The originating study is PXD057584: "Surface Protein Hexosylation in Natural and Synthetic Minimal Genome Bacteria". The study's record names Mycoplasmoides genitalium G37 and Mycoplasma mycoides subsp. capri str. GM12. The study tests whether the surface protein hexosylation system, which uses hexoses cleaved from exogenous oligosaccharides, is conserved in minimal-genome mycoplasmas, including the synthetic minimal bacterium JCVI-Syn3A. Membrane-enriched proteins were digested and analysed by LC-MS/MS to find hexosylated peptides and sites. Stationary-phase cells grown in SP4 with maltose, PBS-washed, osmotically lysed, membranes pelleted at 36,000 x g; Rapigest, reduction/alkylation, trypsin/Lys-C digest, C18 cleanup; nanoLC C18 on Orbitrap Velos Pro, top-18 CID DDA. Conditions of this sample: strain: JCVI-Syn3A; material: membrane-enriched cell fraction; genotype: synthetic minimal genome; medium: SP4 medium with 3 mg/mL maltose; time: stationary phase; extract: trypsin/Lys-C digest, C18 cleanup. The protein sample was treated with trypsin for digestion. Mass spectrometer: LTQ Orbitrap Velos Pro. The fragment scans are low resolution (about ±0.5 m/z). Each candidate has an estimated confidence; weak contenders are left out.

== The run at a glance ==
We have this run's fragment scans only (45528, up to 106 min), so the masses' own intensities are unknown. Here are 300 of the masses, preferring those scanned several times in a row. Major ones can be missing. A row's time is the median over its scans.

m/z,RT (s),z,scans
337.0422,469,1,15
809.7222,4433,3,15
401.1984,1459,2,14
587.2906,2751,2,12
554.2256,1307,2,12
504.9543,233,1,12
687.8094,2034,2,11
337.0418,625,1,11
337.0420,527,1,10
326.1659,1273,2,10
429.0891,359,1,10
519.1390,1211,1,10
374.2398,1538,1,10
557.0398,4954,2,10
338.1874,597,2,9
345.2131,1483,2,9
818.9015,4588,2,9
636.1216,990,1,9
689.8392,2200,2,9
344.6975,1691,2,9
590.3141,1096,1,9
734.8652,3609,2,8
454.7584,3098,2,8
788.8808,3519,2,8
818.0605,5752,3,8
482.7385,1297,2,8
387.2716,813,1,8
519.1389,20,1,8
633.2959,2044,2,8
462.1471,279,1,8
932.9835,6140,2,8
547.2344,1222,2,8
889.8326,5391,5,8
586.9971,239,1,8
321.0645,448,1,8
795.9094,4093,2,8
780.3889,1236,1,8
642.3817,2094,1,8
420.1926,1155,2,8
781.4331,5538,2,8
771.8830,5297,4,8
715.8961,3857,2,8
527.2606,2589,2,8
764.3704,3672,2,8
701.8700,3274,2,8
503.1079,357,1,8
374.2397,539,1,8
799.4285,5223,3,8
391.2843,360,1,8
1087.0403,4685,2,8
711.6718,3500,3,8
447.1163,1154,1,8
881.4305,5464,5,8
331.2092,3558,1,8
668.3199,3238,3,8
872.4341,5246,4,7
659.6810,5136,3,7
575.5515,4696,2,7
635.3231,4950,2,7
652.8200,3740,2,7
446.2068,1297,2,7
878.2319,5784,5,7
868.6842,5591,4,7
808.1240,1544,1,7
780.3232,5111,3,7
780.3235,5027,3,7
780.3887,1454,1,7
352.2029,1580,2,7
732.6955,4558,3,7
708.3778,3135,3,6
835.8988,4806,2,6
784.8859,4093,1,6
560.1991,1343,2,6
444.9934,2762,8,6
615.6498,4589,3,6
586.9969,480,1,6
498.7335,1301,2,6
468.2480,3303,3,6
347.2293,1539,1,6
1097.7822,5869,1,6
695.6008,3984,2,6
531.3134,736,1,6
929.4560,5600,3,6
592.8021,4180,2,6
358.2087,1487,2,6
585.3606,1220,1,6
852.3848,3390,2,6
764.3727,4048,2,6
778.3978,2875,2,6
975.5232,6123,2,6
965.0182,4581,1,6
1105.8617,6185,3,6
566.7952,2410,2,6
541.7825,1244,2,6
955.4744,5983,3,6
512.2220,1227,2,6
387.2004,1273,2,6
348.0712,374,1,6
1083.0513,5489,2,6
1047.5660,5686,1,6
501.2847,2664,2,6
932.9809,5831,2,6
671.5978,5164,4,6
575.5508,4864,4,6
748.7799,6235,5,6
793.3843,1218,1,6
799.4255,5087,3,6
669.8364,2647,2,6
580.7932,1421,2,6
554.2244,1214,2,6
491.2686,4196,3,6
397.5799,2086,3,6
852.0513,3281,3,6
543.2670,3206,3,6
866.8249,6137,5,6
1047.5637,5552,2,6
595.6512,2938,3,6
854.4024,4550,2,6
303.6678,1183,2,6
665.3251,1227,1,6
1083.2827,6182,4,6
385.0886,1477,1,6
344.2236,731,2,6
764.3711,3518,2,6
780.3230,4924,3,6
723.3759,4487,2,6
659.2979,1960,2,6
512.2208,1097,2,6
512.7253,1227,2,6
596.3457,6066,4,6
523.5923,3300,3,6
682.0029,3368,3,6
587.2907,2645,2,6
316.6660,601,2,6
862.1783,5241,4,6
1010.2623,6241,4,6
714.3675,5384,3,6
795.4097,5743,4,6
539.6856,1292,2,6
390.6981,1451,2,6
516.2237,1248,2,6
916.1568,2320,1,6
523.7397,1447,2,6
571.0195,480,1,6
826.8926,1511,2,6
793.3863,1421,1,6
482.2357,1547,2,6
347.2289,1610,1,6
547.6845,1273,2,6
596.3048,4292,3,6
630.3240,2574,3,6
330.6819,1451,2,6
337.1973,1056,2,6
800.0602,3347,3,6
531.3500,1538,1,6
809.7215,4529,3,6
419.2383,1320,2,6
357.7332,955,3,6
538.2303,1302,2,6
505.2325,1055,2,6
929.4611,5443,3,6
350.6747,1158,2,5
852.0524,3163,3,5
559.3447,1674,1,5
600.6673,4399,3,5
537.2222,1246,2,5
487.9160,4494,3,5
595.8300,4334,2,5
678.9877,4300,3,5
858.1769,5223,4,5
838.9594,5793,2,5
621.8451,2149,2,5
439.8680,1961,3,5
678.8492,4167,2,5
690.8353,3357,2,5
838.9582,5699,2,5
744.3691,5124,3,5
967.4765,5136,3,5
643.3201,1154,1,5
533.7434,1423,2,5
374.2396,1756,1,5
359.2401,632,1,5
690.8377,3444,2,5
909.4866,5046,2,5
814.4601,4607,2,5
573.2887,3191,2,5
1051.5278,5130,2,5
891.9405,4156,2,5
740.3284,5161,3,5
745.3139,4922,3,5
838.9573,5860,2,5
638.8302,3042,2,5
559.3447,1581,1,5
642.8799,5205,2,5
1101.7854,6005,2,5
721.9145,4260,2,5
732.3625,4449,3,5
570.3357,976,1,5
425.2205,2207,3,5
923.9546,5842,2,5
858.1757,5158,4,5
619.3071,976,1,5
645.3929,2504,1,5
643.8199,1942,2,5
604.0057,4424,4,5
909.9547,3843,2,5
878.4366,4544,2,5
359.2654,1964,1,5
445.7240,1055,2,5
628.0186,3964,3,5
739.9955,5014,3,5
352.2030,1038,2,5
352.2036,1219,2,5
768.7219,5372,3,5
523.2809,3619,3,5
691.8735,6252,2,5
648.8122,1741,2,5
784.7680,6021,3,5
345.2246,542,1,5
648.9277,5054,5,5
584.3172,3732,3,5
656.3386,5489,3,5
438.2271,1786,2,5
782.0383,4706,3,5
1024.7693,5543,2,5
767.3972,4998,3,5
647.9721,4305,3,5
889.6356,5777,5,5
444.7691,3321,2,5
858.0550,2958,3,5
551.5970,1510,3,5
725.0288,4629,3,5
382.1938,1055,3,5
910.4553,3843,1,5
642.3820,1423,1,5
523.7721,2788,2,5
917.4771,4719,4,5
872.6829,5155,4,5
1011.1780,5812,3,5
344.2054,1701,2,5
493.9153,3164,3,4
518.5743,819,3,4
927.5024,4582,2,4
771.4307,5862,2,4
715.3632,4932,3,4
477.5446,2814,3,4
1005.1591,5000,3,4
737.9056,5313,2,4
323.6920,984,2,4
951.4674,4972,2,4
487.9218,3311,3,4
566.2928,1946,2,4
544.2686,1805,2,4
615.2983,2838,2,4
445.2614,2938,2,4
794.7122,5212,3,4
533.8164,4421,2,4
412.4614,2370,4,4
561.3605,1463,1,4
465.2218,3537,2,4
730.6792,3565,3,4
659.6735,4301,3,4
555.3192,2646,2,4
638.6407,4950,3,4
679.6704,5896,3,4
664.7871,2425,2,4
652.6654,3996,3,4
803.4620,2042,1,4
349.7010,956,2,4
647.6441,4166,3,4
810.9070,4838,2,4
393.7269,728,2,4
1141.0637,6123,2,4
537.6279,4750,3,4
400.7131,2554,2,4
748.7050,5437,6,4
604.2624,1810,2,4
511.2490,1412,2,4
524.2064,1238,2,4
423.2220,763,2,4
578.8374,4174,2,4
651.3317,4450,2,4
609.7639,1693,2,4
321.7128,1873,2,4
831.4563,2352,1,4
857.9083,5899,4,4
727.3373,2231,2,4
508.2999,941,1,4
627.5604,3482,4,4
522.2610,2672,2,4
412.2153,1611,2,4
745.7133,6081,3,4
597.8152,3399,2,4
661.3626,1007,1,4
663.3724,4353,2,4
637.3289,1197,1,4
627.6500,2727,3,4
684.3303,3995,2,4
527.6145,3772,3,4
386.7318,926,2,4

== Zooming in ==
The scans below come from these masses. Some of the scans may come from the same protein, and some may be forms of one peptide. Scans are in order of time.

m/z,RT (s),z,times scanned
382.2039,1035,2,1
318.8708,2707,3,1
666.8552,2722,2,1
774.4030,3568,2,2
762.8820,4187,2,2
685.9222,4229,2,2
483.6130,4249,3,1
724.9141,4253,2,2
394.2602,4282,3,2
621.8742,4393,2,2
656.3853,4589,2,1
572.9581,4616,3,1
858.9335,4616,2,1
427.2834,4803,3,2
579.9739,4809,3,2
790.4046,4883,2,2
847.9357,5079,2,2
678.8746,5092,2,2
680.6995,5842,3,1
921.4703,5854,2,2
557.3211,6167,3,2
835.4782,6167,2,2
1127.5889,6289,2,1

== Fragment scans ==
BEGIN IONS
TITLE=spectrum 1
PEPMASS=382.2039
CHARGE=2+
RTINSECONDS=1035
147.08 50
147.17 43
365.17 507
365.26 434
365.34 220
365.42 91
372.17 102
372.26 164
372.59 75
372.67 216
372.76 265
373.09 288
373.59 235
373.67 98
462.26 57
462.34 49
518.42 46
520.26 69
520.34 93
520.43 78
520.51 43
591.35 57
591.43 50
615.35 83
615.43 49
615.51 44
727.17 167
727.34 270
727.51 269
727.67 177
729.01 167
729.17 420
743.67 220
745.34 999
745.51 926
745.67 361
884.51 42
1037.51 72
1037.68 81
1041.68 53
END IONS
Fragment annotation: no ion series assigned
Plausible peptides: unidentified

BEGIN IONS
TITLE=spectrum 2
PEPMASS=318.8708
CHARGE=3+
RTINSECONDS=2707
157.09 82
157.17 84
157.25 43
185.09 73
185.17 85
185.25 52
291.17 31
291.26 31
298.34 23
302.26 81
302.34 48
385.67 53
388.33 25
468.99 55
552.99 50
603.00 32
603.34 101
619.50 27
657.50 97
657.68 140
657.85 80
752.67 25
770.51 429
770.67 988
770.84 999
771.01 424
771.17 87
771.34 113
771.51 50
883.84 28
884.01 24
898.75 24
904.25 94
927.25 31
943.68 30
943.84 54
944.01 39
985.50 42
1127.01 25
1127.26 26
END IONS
Fragment annotation: y3 at 388.33; y6 at 657.68; y7 at 770.84; y8 at 883.84; b2 at 185.17; b3 at 298.34; y7-H2O at 752.67; a2 at 157.17
Plausible peptides:
1. AIIPGDLKK (25%)
From: EDD, DegV family domain protein (TS59_0755, A0AAE2EHU8, Mycoplasma mycoides), if the peptide is right

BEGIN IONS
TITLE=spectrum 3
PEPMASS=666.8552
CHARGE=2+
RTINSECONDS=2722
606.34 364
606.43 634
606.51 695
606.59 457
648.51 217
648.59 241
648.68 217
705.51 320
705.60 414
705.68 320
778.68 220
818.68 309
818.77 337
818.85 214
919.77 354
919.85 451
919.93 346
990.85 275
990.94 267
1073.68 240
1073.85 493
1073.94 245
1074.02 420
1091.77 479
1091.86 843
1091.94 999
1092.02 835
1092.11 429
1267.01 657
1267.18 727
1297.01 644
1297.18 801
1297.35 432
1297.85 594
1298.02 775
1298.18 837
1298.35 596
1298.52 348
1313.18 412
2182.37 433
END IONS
Fragment annotation: y5 at 606.51; y6 at 705.60; y7 at 818.77; y8 at 919.85; y9 at 990.85; y10 at 1091.94; y10-H2O at 1073.94
Plausible peptides:
1. LQTATLVSQDEK (90%)
From: EDD, DegV family domain protein (TS59_0755, A0AAE2EHU8, Mycoplasma mycoides)

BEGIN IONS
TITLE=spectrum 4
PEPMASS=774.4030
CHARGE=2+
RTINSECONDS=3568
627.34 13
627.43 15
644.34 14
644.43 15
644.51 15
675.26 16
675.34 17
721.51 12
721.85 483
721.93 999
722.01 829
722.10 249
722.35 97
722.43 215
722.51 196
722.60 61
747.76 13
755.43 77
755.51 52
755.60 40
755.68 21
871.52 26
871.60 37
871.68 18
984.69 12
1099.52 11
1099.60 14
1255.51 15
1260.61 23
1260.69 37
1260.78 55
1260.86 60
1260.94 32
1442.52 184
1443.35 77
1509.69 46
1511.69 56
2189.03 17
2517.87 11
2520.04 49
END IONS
Fragment annotation: no ion series assigned
Plausible peptides: not identified

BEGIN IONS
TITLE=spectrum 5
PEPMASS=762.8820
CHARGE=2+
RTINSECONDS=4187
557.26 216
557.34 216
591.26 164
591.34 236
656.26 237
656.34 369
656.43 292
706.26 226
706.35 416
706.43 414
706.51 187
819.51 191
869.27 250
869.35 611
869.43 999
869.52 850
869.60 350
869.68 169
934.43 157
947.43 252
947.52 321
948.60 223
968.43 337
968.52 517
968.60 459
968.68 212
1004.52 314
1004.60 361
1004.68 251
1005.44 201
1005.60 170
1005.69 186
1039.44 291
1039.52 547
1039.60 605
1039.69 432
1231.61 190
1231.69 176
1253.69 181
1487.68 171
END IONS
Fragment annotation: y5 at 591.34; y6 at 706.35; y7 at 869.43; y8 at 968.52; y9 at 1039.60; b6 at 557.34; b7 at 656.34; b8 at 819.51; b9 at 934.43; b12 at 1231.61
Plausible peptides:
1. LVDSAAVYDPAEFK (99%)
From: EDD, DegV family domain protein (TS59_0755, A0AAE2EHU8, Mycoplasma mycoides)

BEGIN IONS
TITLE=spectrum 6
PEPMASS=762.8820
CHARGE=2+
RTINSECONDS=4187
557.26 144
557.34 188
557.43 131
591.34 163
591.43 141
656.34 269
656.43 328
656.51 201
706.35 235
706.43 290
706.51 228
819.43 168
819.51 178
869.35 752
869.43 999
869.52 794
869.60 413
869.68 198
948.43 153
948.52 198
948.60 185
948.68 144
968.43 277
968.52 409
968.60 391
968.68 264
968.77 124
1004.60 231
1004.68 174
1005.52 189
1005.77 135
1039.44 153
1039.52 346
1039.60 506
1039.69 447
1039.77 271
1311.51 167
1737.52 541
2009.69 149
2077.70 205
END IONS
The same precursor as scan 5 and at about the same time. The peaks in common include scan 5's b6, b7, b8, y5, y6, y7, y8 and y9.
Fragment annotation: y5 at 591.34; y6 at 706.43; y7 at 869.43; y8 at 968.52; y9 at 1039.60; b6 at 557.34; b7 at 656.43; b8 at 819.51
Plausible peptides:
1. LVDSAAVYDPAEFK (90%)
From: EDD, DegV family domain protein (TS59_0755, A0AAE2EHU8, Mycoplasma mycoides)

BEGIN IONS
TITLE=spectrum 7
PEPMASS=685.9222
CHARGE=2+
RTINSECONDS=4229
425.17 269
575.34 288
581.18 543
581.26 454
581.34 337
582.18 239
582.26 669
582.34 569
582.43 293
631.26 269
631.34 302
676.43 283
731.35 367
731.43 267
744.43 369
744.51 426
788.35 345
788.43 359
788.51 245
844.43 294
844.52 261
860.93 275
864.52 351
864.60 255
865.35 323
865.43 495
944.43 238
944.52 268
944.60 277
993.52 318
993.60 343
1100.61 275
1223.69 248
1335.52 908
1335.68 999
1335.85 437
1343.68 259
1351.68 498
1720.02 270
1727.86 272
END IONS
Fragment annotation: y5 at 575.34
Plausible peptides:
1. KITNLIISNLNK (45%)
From: UvrABC system protein C (uvrC, Q6MTU8, Mycoplasma mycoides), if the peptide is right

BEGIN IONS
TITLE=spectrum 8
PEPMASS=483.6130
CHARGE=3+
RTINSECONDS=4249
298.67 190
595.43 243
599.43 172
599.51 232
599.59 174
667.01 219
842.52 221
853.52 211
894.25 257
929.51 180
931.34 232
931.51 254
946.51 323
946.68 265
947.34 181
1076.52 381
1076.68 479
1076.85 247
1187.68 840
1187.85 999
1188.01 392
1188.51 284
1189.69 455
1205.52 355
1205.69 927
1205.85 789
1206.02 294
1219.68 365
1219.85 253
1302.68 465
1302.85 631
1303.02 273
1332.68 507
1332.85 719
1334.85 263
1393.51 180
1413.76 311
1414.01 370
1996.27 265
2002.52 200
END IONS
Fragment annotation: y7 at 842.52; b9 at 1076.68; b10 at 1189.69; b10(2+) at 595.43; b11 at 1302.85; y5 or y10(2+) at 599.43
Plausible peptides:
1. HNQLNDQILLIK (30%)
From: UvrABC system protein C (uvrC, Q6MTU8, Mycoplasma mycoides), if the peptide is right

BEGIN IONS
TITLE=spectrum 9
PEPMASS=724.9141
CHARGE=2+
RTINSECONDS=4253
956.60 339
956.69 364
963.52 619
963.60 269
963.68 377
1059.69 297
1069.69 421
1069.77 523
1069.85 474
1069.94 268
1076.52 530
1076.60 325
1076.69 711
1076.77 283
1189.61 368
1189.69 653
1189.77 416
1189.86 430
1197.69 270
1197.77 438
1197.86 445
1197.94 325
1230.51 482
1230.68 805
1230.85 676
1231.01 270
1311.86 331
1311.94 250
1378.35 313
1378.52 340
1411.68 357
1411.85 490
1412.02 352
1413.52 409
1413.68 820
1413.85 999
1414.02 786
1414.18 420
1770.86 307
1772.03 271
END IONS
Fragment annotation: y8 at 956.69; y9 at 1069.77; y10 at 1197.86; y11 at 1311.86; b8 at 963.52; b9 at 1076.69; b10 at 1189.69; b9-NH3 at 1059.69
Plausible peptides:
1. HNQLNDQILLIK (90%)
From: UvrABC system protein C (uvrC, Q6MTU8, Mycoplasma mycoides)

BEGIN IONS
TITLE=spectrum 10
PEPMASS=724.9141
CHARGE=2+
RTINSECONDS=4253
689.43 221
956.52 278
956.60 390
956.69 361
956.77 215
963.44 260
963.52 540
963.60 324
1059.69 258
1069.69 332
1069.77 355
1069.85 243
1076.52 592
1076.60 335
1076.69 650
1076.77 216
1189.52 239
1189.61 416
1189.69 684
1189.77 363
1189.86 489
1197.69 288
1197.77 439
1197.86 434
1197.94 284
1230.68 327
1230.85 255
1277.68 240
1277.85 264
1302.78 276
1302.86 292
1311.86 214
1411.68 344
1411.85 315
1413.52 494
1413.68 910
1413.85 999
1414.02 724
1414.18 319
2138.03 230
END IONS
The same precursor as scan 9 and at about the same time. The peaks in common include scan 9's b8, b9, b10, y8, y9, y10 and y11.
Fragment annotation: y8 at 956.60; y9 at 1069.77; y10 at 1197.77; y11 at 1311.86; b8 at 963.52; b9 at 1076.69; b10 at 1189.69; b11 at 1302.86; b9-NH3 at 1059.69
Plausible peptides:
1. HNQLNDQILLIK (90%)
From: UvrABC system protein C (uvrC, Q6MTU8, Mycoplasma mycoides)

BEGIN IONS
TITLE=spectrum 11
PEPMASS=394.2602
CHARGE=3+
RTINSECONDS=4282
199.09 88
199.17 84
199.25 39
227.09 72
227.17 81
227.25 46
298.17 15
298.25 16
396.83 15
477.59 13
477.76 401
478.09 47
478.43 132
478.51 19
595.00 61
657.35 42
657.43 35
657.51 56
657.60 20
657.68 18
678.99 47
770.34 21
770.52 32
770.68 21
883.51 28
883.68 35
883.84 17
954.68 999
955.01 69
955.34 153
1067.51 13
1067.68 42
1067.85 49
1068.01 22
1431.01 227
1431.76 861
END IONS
Fragment annotation: y6 at 657.51; y7 at 770.52; y8 at 883.68; y9 at 954.68; y9(2+) at 477.76; y10 at 1067.85; b2 at 227.17; b3 at 298.25; a2 at 199.09
Plausible peptides:
1. LIAIIPGDLKK (99%)
From: EDD, DegV family domain protein (TS59_0755, A0AAE2EHU8, Mycoplasma mycoides)

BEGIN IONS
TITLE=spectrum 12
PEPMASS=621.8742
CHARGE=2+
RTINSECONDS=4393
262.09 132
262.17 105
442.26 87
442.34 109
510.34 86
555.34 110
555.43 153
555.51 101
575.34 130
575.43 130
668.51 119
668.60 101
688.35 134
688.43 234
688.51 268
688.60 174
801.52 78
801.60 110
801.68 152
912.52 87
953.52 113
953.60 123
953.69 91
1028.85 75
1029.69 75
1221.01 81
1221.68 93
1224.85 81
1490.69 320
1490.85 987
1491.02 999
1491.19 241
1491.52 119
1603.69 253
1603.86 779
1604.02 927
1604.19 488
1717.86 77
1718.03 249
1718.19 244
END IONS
Fragment annotation: y5 at 575.43; y6 at 688.51; y7 at 801.68; y9 at 1028.85; b4 at 442.34; b5 at 555.43; b6 at 668.51
Plausible peptides:
1. ITNLIISNLNK (90%)
From: UvrABC system protein C (uvrC, Q6MTU8, Mycoplasma mycoides)

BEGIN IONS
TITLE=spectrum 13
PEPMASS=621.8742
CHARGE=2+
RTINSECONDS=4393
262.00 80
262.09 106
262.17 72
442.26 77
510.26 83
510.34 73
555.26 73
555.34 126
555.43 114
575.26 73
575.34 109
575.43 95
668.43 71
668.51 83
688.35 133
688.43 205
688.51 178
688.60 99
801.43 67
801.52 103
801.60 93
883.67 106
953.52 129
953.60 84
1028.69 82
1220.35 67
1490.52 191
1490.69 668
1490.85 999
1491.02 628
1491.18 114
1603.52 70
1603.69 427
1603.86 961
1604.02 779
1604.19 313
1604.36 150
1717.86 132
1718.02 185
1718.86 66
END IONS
Same precursor as scan 12 and at about the same time. Recurring here: scan 12's b4, b5, b6, y5, y6, y7 and y9.
Fragment annotation: y5 at 575.34; y6 at 688.43; y7 at 801.52; y9 at 1028.69; b4 at 442.26; b5 at 555.34; b6 at 668.51
Plausible peptides:
1. ITNLIISNLNK (90%)
From: UvrABC system protein C (uvrC, Q6MTU8, Mycoplasma mycoides)

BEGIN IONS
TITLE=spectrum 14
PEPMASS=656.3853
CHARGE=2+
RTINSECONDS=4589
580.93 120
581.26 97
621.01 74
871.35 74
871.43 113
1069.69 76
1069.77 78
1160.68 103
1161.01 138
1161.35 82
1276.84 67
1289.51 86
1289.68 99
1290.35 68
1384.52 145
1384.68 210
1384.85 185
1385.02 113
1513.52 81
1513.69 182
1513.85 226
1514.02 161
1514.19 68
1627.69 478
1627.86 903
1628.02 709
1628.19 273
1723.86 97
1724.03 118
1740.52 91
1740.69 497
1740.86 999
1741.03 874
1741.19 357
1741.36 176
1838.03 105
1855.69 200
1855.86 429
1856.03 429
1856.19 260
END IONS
Fragment annotation: y9 at 1069.77
Plausible peptides:
1. NQLNDQILLIK (45%)
From: UvrABC system protein C (uvrC, Q6MTU8, Mycoplasma mycoides), if the peptide is right

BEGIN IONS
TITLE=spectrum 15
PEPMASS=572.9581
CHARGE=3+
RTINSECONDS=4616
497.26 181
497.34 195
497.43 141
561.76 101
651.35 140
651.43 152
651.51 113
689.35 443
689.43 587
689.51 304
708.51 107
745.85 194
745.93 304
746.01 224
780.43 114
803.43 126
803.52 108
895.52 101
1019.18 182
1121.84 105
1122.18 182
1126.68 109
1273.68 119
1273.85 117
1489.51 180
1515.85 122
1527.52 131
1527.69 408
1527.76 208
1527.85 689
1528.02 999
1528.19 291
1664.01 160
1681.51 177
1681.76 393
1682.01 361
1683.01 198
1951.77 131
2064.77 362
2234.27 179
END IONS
Fragment annotation: y5 at 651.43; y6 at 780.43; y7 at 895.52; b4 at 497.34; b6 at 708.51
Plausible peptides:
1. HIVFPNNDEYLDIK (85%)
From: EDD, DegV family domain protein (TS59_0755, A0AAE2EHU8, Mycoplasma mycoides)

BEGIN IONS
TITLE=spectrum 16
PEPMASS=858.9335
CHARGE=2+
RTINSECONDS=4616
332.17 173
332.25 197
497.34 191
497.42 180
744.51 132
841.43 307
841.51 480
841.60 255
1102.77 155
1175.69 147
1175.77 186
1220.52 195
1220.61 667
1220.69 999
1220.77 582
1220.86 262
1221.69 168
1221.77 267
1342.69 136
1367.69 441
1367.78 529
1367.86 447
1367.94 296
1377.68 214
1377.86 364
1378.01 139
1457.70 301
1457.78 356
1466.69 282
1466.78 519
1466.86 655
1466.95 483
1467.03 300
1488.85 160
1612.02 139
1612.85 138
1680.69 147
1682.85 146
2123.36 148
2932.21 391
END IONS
Fragment annotation: y10 at 1220.69; y11 at 1367.78; y12 at 1466.86; b4 at 497.34; b11 at 1342.69; b12 at 1457.78; b3-H2O at 332.25
Plausible peptides:
1. HIVFPNNDEYLDIK (90%)
From: EDD, DegV family domain protein (TS59_0755, A0AAE2EHU8, Mycoplasma mycoides)

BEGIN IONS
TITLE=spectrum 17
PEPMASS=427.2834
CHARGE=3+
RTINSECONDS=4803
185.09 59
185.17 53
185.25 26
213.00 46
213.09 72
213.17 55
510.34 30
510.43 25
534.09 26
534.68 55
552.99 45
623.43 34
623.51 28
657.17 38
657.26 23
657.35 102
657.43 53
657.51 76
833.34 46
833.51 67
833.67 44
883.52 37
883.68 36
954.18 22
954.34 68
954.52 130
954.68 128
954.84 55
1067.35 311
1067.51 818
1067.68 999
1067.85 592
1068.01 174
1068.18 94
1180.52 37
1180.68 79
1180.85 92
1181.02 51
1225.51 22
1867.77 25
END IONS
Against scan 11, this peptide measures about 99.07 Da heavier. The peaks in common include that scan's y6, y8, y9 and y10.
Fragment annotation: y6 at 657.35; y8 at 883.52; y9 at 954.52; y10 at 1067.68; y10(2+) at 534.68; y11 at 1180.85; b2 at 213.09; b5 at 510.34; b6 at 623.43; a2 at 185.09
Plausible peptides:
1. VLIAIIPGDLKK (99%)
From: EDD, DegV family domain protein (TS59_0755, A0AAE2EHU8, Mycoplasma mycoides)

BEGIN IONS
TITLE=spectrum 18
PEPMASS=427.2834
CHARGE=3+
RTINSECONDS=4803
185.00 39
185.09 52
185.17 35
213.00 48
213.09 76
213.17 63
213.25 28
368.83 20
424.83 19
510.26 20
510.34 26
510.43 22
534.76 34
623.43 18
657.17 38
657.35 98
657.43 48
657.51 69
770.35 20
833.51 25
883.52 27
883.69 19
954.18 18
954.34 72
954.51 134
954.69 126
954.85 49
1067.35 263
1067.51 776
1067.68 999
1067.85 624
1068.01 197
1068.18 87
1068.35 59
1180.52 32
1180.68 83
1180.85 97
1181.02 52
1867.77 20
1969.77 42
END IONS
Same precursor as scan 17 and at about the same time. Shared peaks include that scan's b5, b6, y6, y8, y9, y10, y10(2+) and y11.
Fragment annotation: y6 at 657.35; y7 at 770.35; y8 at 883.52; y9 at 954.51; y10 at 1067.68; y10(2+) at 534.76; y11 at 1180.85; b2 at 213.09; b5 at 510.34; b6 at 623.43; a2 at 185.09
Plausible peptides:
1. VLIAIIPGDLKK (99%)
From: EDD, DegV family domain protein (TS59_0755, A0AAE2EHU8, Mycoplasma mycoides)

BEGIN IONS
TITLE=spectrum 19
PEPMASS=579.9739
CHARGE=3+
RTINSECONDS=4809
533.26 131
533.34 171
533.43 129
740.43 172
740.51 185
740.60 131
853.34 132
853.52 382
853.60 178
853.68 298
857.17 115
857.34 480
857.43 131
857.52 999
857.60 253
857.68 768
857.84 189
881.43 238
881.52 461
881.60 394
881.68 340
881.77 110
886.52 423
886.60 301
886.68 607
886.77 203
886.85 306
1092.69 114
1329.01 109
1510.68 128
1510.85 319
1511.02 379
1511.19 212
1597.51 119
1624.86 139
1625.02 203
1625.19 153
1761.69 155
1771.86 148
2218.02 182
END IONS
Fragment annotation: y4 at 533.34; y7 at 857.52; y13 at 1511.02; y14 at 1625.02; b8 at 881.52; b10 at 1092.69
Plausible peptides:
1. INFVHGNVPNIYTIH (40%)
From: EDD, DegV family domain protein (TS59_0755, A0AAE2EHU8, Mycoplasma mycoides), if the peptide is right

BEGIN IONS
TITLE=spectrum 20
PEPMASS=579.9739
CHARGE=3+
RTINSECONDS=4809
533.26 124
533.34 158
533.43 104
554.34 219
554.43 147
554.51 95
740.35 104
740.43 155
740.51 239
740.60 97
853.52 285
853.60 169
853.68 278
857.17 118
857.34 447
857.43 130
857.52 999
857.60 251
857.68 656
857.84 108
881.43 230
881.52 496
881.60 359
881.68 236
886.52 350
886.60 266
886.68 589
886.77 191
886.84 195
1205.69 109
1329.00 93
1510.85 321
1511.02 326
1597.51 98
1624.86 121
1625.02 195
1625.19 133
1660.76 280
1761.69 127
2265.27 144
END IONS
Fragment annotation: no ion series assigned
Plausible peptides: no reliable match

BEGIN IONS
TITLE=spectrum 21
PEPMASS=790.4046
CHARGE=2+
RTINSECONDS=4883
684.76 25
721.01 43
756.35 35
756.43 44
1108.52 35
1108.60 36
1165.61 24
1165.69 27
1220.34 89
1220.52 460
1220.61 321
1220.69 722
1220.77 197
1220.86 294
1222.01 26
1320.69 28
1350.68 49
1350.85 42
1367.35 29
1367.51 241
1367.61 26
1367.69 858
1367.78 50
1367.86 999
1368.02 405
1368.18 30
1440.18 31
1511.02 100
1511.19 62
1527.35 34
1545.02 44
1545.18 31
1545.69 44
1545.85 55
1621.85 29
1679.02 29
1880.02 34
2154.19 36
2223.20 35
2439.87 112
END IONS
Fragment annotation: no ion series assigned
Plausible peptides: not identified

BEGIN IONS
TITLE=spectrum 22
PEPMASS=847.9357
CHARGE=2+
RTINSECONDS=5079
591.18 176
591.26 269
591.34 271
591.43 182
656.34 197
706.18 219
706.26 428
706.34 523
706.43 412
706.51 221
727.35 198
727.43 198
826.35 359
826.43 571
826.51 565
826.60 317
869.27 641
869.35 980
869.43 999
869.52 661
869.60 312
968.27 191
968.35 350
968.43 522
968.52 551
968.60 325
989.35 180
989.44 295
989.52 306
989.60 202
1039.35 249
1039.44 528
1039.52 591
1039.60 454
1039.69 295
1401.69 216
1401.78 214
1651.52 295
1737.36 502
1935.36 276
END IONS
Compared with scan 5, the neutral mass is about 170.11 Da heavier. Recurring here: scan 5's y5, y6, y7, y8 and y9. Moved by the same mass: scan 5's b6 to 727.43 (b8 here), b7 to 826.43 (b9 here), b8 to 989.52 (b10 here), b12 to 1401.69 (b14 here).
Fragment annotation: y5 at 591.34; y6 at 706.34; y7 at 869.43; y8 at 968.52; y9 at 1039.52; b7 at 656.34; b8 at 727.43; b9 at 826.43; b10 at 989.52; b14 at 1401.69
Plausible peptides:
1. GILVDSAAVYDPAEFK (90%)
From: EDD, DegV family domain protein (TS59_0755, A0AAE2EHU8, Mycoplasma mycoides)

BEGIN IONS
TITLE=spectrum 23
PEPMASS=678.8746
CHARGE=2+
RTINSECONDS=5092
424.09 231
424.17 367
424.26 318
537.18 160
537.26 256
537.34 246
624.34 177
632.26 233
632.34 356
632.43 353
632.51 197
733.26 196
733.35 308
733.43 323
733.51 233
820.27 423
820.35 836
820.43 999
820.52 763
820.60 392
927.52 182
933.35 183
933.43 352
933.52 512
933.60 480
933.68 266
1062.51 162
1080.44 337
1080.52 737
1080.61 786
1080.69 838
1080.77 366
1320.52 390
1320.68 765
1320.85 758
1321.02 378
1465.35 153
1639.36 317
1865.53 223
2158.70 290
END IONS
Fragment annotation: y6 at 632.34; y7 at 733.43; y8 at 820.43; y9 at 933.52; y10 at 1080.69; b3 at 424.17; b4 at 537.26; b5 at 624.34; y10-H2O at 1062.51
Plausible peptides:
1. LYFLSTPLTSSK (90%)
From: EDD, DegV family domain protein (TS59_0755, A0AAE2EHU8, Mycoplasma mycoides)

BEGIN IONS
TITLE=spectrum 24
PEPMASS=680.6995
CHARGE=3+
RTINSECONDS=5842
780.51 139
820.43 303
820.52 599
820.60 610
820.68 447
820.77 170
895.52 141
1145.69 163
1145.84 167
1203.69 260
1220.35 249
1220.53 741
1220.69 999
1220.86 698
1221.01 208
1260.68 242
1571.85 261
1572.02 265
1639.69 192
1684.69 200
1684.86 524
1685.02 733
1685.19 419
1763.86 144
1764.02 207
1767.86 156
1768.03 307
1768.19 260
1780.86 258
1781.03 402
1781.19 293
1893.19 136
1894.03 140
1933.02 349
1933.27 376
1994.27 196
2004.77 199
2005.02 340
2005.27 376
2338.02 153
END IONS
Compared with scan 15, the neutral mass is about 323.22 Da heavier. Recurring here: that scan's y6 and y7. Shifted by that mass: that scan's b4 to 820.60 (b7 here).
Fragment annotation: y6 at 780.51; y7 at 895.52; y10 at 1220.69; b7 at 820.60; b10 at 1145.84; b11 at 1260.68; b15 at 1781.03; y10-NH3 at 1203.69; b15-NH3 at 1764.02
Plausible peptides:
1. IPLHIVFPNNDEYLDIK (50%)
From: EDD, DegV family domain protein (TS59_0755, A0AAE2EHU8, Mycoplasma mycoides), if the peptide is right

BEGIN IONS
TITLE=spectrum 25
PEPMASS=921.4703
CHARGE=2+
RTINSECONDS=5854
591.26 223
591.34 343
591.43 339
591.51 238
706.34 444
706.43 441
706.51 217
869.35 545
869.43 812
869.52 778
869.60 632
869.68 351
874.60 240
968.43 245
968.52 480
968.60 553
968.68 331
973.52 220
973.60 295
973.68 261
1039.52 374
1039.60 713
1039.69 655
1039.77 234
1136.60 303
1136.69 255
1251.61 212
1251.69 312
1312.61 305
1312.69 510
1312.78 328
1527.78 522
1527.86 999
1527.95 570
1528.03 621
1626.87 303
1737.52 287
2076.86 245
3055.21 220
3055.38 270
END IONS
Compared with scan 22, the neutral mass is about 147.07 Da heavier. Recurring here: scan 22's y5, y6, y7, y8 and y9. Moved by the same mass: scan 22's b8 to 874.60 (b9 here), b9 to 973.60 (b10 here), b10 to 1136.60 (b11 here).
Fragment annotation: y5 at 591.34; y6 at 706.34; y7 at 869.43; y8 at 968.60; y9 at 1039.60; y12 at 1312.69; b9 at 874.60; b10 at 973.60; b11 at 1136.60; b12 at 1251.69
Plausible peptides:
1. FGILVDSAAVYDPAEFK (90%)
From: EDD, DegV family domain protein (TS59_0755, A0AAE2EHU8, Mycoplasma mycoides)

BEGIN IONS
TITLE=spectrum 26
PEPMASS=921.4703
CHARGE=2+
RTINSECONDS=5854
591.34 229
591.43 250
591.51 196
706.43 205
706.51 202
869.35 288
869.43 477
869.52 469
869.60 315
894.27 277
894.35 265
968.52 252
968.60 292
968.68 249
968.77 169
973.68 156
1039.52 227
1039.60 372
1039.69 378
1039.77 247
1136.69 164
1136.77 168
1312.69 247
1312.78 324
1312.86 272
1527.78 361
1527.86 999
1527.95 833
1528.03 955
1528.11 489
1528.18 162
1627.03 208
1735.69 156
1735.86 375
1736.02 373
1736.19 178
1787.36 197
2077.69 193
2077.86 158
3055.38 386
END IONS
Same precursor as scan 25 and at about the same time. The peaks in common include scan 25's b10, b11, y5, y6, y7, y8, y9 and y12.
Fragment annotation: y5 at 591.43; y6 at 706.43; y7 at 869.43; y8 at 968.60; y9 at 1039.69; y12 at 1312.78; b10 at 973.68; b11 at 1136.77
Plausible peptides:
1. FGILVDSAAVYDPAEFK (90%)
From: EDD, DegV family domain protein (TS59_0755, A0AAE2EHU8, Mycoplasma mycoides)

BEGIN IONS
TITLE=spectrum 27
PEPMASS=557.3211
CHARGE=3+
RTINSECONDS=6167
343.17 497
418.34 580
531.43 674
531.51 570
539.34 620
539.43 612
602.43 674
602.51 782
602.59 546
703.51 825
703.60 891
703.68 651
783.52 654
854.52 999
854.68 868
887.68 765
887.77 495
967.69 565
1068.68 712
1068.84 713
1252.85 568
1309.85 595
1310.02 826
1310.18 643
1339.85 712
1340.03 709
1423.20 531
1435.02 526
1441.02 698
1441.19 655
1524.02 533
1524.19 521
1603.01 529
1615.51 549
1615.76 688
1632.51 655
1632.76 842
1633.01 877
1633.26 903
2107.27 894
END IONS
Fragment annotation: y4 at 418.34; y5 at 531.43; y6 at 602.51; y7 at 703.60; y9 at 887.68; y15 at 1441.02; b3 at 343.17; b8 at 783.52; b9 at 854.52; b10 at 967.69; b11 at 1068.68; b13 at 1252.85; b14 at 1339.85; b16 at 1524.02
Plausible peptides:
1. NDLAAQGIALTALSLAK (99%)
From: EDD, DegV family domain protein (TS59_0755, A0AAE2EHU8, Mycoplasma mycoides)

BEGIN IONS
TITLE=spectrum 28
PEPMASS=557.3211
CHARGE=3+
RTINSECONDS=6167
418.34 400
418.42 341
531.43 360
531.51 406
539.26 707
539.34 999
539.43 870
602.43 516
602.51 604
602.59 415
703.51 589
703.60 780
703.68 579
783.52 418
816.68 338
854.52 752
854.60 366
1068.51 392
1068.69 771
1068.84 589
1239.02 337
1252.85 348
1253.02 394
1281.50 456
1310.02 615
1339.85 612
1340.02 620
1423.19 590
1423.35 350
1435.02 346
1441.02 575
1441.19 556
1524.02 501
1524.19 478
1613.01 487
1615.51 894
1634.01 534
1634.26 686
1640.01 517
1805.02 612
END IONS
Same precursor as scan 27 and at about the same time. Recurring here: scan 27's b13, b14, b16, y4, y5, y6, y7 and y15.
Fragment annotation: y4 at 418.34; y5 at 531.51; y6 at 602.51; y7 at 703.60; y8 at 816.68; y15 at 1441.02; b8 at 783.52; b9 at 854.52; b11 at 1068.69; b13 at 1253.02; b14 at 1340.02; b16 at 1524.02
Plausible peptides:
1. NDLAAQGIALTALSLAK (99%)
From: EDD, DegV family domain protein (TS59_0755, A0AAE2EHU8, Mycoplasma mycoides)

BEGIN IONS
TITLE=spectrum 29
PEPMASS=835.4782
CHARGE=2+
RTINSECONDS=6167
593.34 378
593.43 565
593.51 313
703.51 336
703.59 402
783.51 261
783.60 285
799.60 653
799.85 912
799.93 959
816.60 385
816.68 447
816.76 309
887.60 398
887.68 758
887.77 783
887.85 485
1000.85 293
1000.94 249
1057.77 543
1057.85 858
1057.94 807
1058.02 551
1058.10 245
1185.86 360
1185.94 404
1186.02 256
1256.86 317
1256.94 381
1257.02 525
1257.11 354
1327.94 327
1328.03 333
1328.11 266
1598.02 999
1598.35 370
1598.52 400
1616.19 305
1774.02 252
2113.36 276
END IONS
The same neutral mass as scan 27, at another charge and at about the same time. Recurring here: scan 27's b8, y7 and y9.
Fragment annotation: y7 at 703.59; y8 at 816.68; y9 at 887.77; y10 at 1000.85; y11 at 1057.85; y12 at 1185.94; y12(2+) at 593.43; y13 at 1257.02; y14 at 1328.03; b8 at 783.60
Plausible peptides:
1. NDLAAQGIALTALSLAK (99%)
From: EDD, DegV family domain protein (TS59_0755, A0AAE2EHU8, Mycoplasma mycoides)

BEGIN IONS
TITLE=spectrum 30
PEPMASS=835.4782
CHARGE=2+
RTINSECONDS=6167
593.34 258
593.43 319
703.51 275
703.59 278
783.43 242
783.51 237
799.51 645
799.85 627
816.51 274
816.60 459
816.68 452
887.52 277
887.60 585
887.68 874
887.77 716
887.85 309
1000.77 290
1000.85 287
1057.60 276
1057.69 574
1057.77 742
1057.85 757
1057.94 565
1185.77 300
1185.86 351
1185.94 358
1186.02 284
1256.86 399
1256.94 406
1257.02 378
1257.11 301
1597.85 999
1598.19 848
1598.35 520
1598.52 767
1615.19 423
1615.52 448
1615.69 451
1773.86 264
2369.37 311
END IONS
Same precursor as scan 29 and at about the same time. Shared peaks include scan 29's y7, y8, y9, y10, y11, y12, y12(2+) and y13.
Fragment annotation: y7 at 703.59; y8 at 816.60; y9 at 887.68; y10 at 1000.77; y11 at 1057.85; y12 at 1185.94; y12(2+) at 593.43; y13 at 1256.94; b8 at 783.43
Plausible peptides:
1. NDLAAQGIALTALSLAK (90%)
From: EDD, DegV family domain protein (TS59_0755, A0AAE2EHU8, Mycoplasma mycoides)

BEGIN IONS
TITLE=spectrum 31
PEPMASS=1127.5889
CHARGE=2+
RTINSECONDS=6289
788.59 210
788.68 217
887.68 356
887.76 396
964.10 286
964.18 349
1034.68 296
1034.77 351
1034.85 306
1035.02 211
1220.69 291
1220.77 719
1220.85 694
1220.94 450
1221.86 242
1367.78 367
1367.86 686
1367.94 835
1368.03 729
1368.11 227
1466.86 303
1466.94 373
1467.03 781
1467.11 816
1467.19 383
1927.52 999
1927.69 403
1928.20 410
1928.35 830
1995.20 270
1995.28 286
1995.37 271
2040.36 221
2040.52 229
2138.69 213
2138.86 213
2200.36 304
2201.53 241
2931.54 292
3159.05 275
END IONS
Compared with scan 16, the neutral mass is about 537.31 Da heavier. Shared peaks include that scan's y10, y11 and y12. Shifted by that mass: that scan's b4 to 1034.77 (b9 here), b12 to 1995.28 (b17 here).
Fragment annotation: y10 at 1220.77; y11 at 1367.94; y12 at 1467.11; y16(2+) at 964.18; y17 at 2040.52; b7 at 788.68; b8 at 887.76; b9 at 1034.77; b17 at 1995.28
Plausible peptides:
1. DVIPLHIVFPNNDEYLDIK (90%)
From: EDD, DegV family domain protein (TS59_0755, A0AAE2EHU8, Mycoplasma mycoides)

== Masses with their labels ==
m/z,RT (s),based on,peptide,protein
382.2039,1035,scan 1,not assigned,-
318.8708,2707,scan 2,AIIPGDLKK (only a guess),"EDD, DegV family domain protein (A0AAE2EHU8), if the peptide is right"
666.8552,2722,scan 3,LQTATLVSQDEK,"EDD, DegV family domain protein (A0AAE2EHU8)"
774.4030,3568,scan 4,not assigned,-
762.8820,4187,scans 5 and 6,LVDSAAVYDPAEFK,"EDD, DegV family domain protein (A0AAE2EHU8)"
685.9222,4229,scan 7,KITNLIISNLNK (only a guess),"uvrC, if the peptide is right"
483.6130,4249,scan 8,HNQLNDQILLIK (only a guess),"uvrC, if the peptide is right"
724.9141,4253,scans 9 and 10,HNQLNDQILLIK,uvrC
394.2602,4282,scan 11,LIAIIPGDLKK,"EDD, DegV family domain protein (A0AAE2EHU8)"
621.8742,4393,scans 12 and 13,ITNLIISNLNK,uvrC
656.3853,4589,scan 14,NQLNDQILLIK (only a guess),"uvrC, if the peptide is right"
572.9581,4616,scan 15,HIVFPNNDEYLDIK,"EDD, DegV family domain protein (A0AAE2EHU8)"
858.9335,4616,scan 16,HIVFPNNDEYLDIK,"EDD, DegV family domain protein (A0AAE2EHU8)"
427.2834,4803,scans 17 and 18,VLIAIIPGDLKK,"EDD, DegV family domain protein (A0AAE2EHU8)"
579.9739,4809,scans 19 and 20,INFVHGNVPNIYTIH (only a guess),"EDD, DegV family domain protein (A0AAE2EHU8), if the peptide is right"
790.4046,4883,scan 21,not assigned,-
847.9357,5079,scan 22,GILVDSAAVYDPAEFK,"EDD, DegV family domain protein (A0AAE2EHU8)"
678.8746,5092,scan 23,LYFLSTPLTSSK,"EDD, DegV family domain protein (A0AAE2EHU8)"
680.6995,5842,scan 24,IPLHIVFPNNDEYLDIK (uncertain),"EDD, DegV family domain protein (A0AAE2EHU8), if the peptide is right"
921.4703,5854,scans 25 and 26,FGILVDSAAVYDPAEFK,"EDD, DegV family domain protein (A0AAE2EHU8)"
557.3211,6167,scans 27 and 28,NDLAAQGIALTALSLAK,"EDD, DegV family domain protein (A0AAE2EHU8)"
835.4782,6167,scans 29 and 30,NDLAAQGIALTALSLAK,"EDD, DegV family domain protein (A0AAE2EHU8)"
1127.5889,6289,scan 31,DVIPLHIVFPNNDEYLDIK,"EDD, DegV family domain protein (A0AAE2EHU8)"

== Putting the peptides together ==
- Scans 3, 5, 6, 11, 15, 16, 17, 18, 22, 23, 25, 26, 27, 28, 29, 30 and 31: 10 peptides of EDD, DegV family domain protein (TS59_0755, A0AAE2EHU8, Mycoplasma mycoides). These scans cover residues 3-19, 24-42, 97-108, 119-135, 159-170 and 231-242 of its 283 residues. Scans 2, 19 and 24 may belong here too.
- Scans 9, 10, 12 and 13: 2 peptides of UvrABC system protein C (uvrC, Q6MTU8, Mycoplasma mycoides). These scans cover residues 526-537 and 574-584 of its 584 residues. Scans 7, 8 and 14 may belong here too.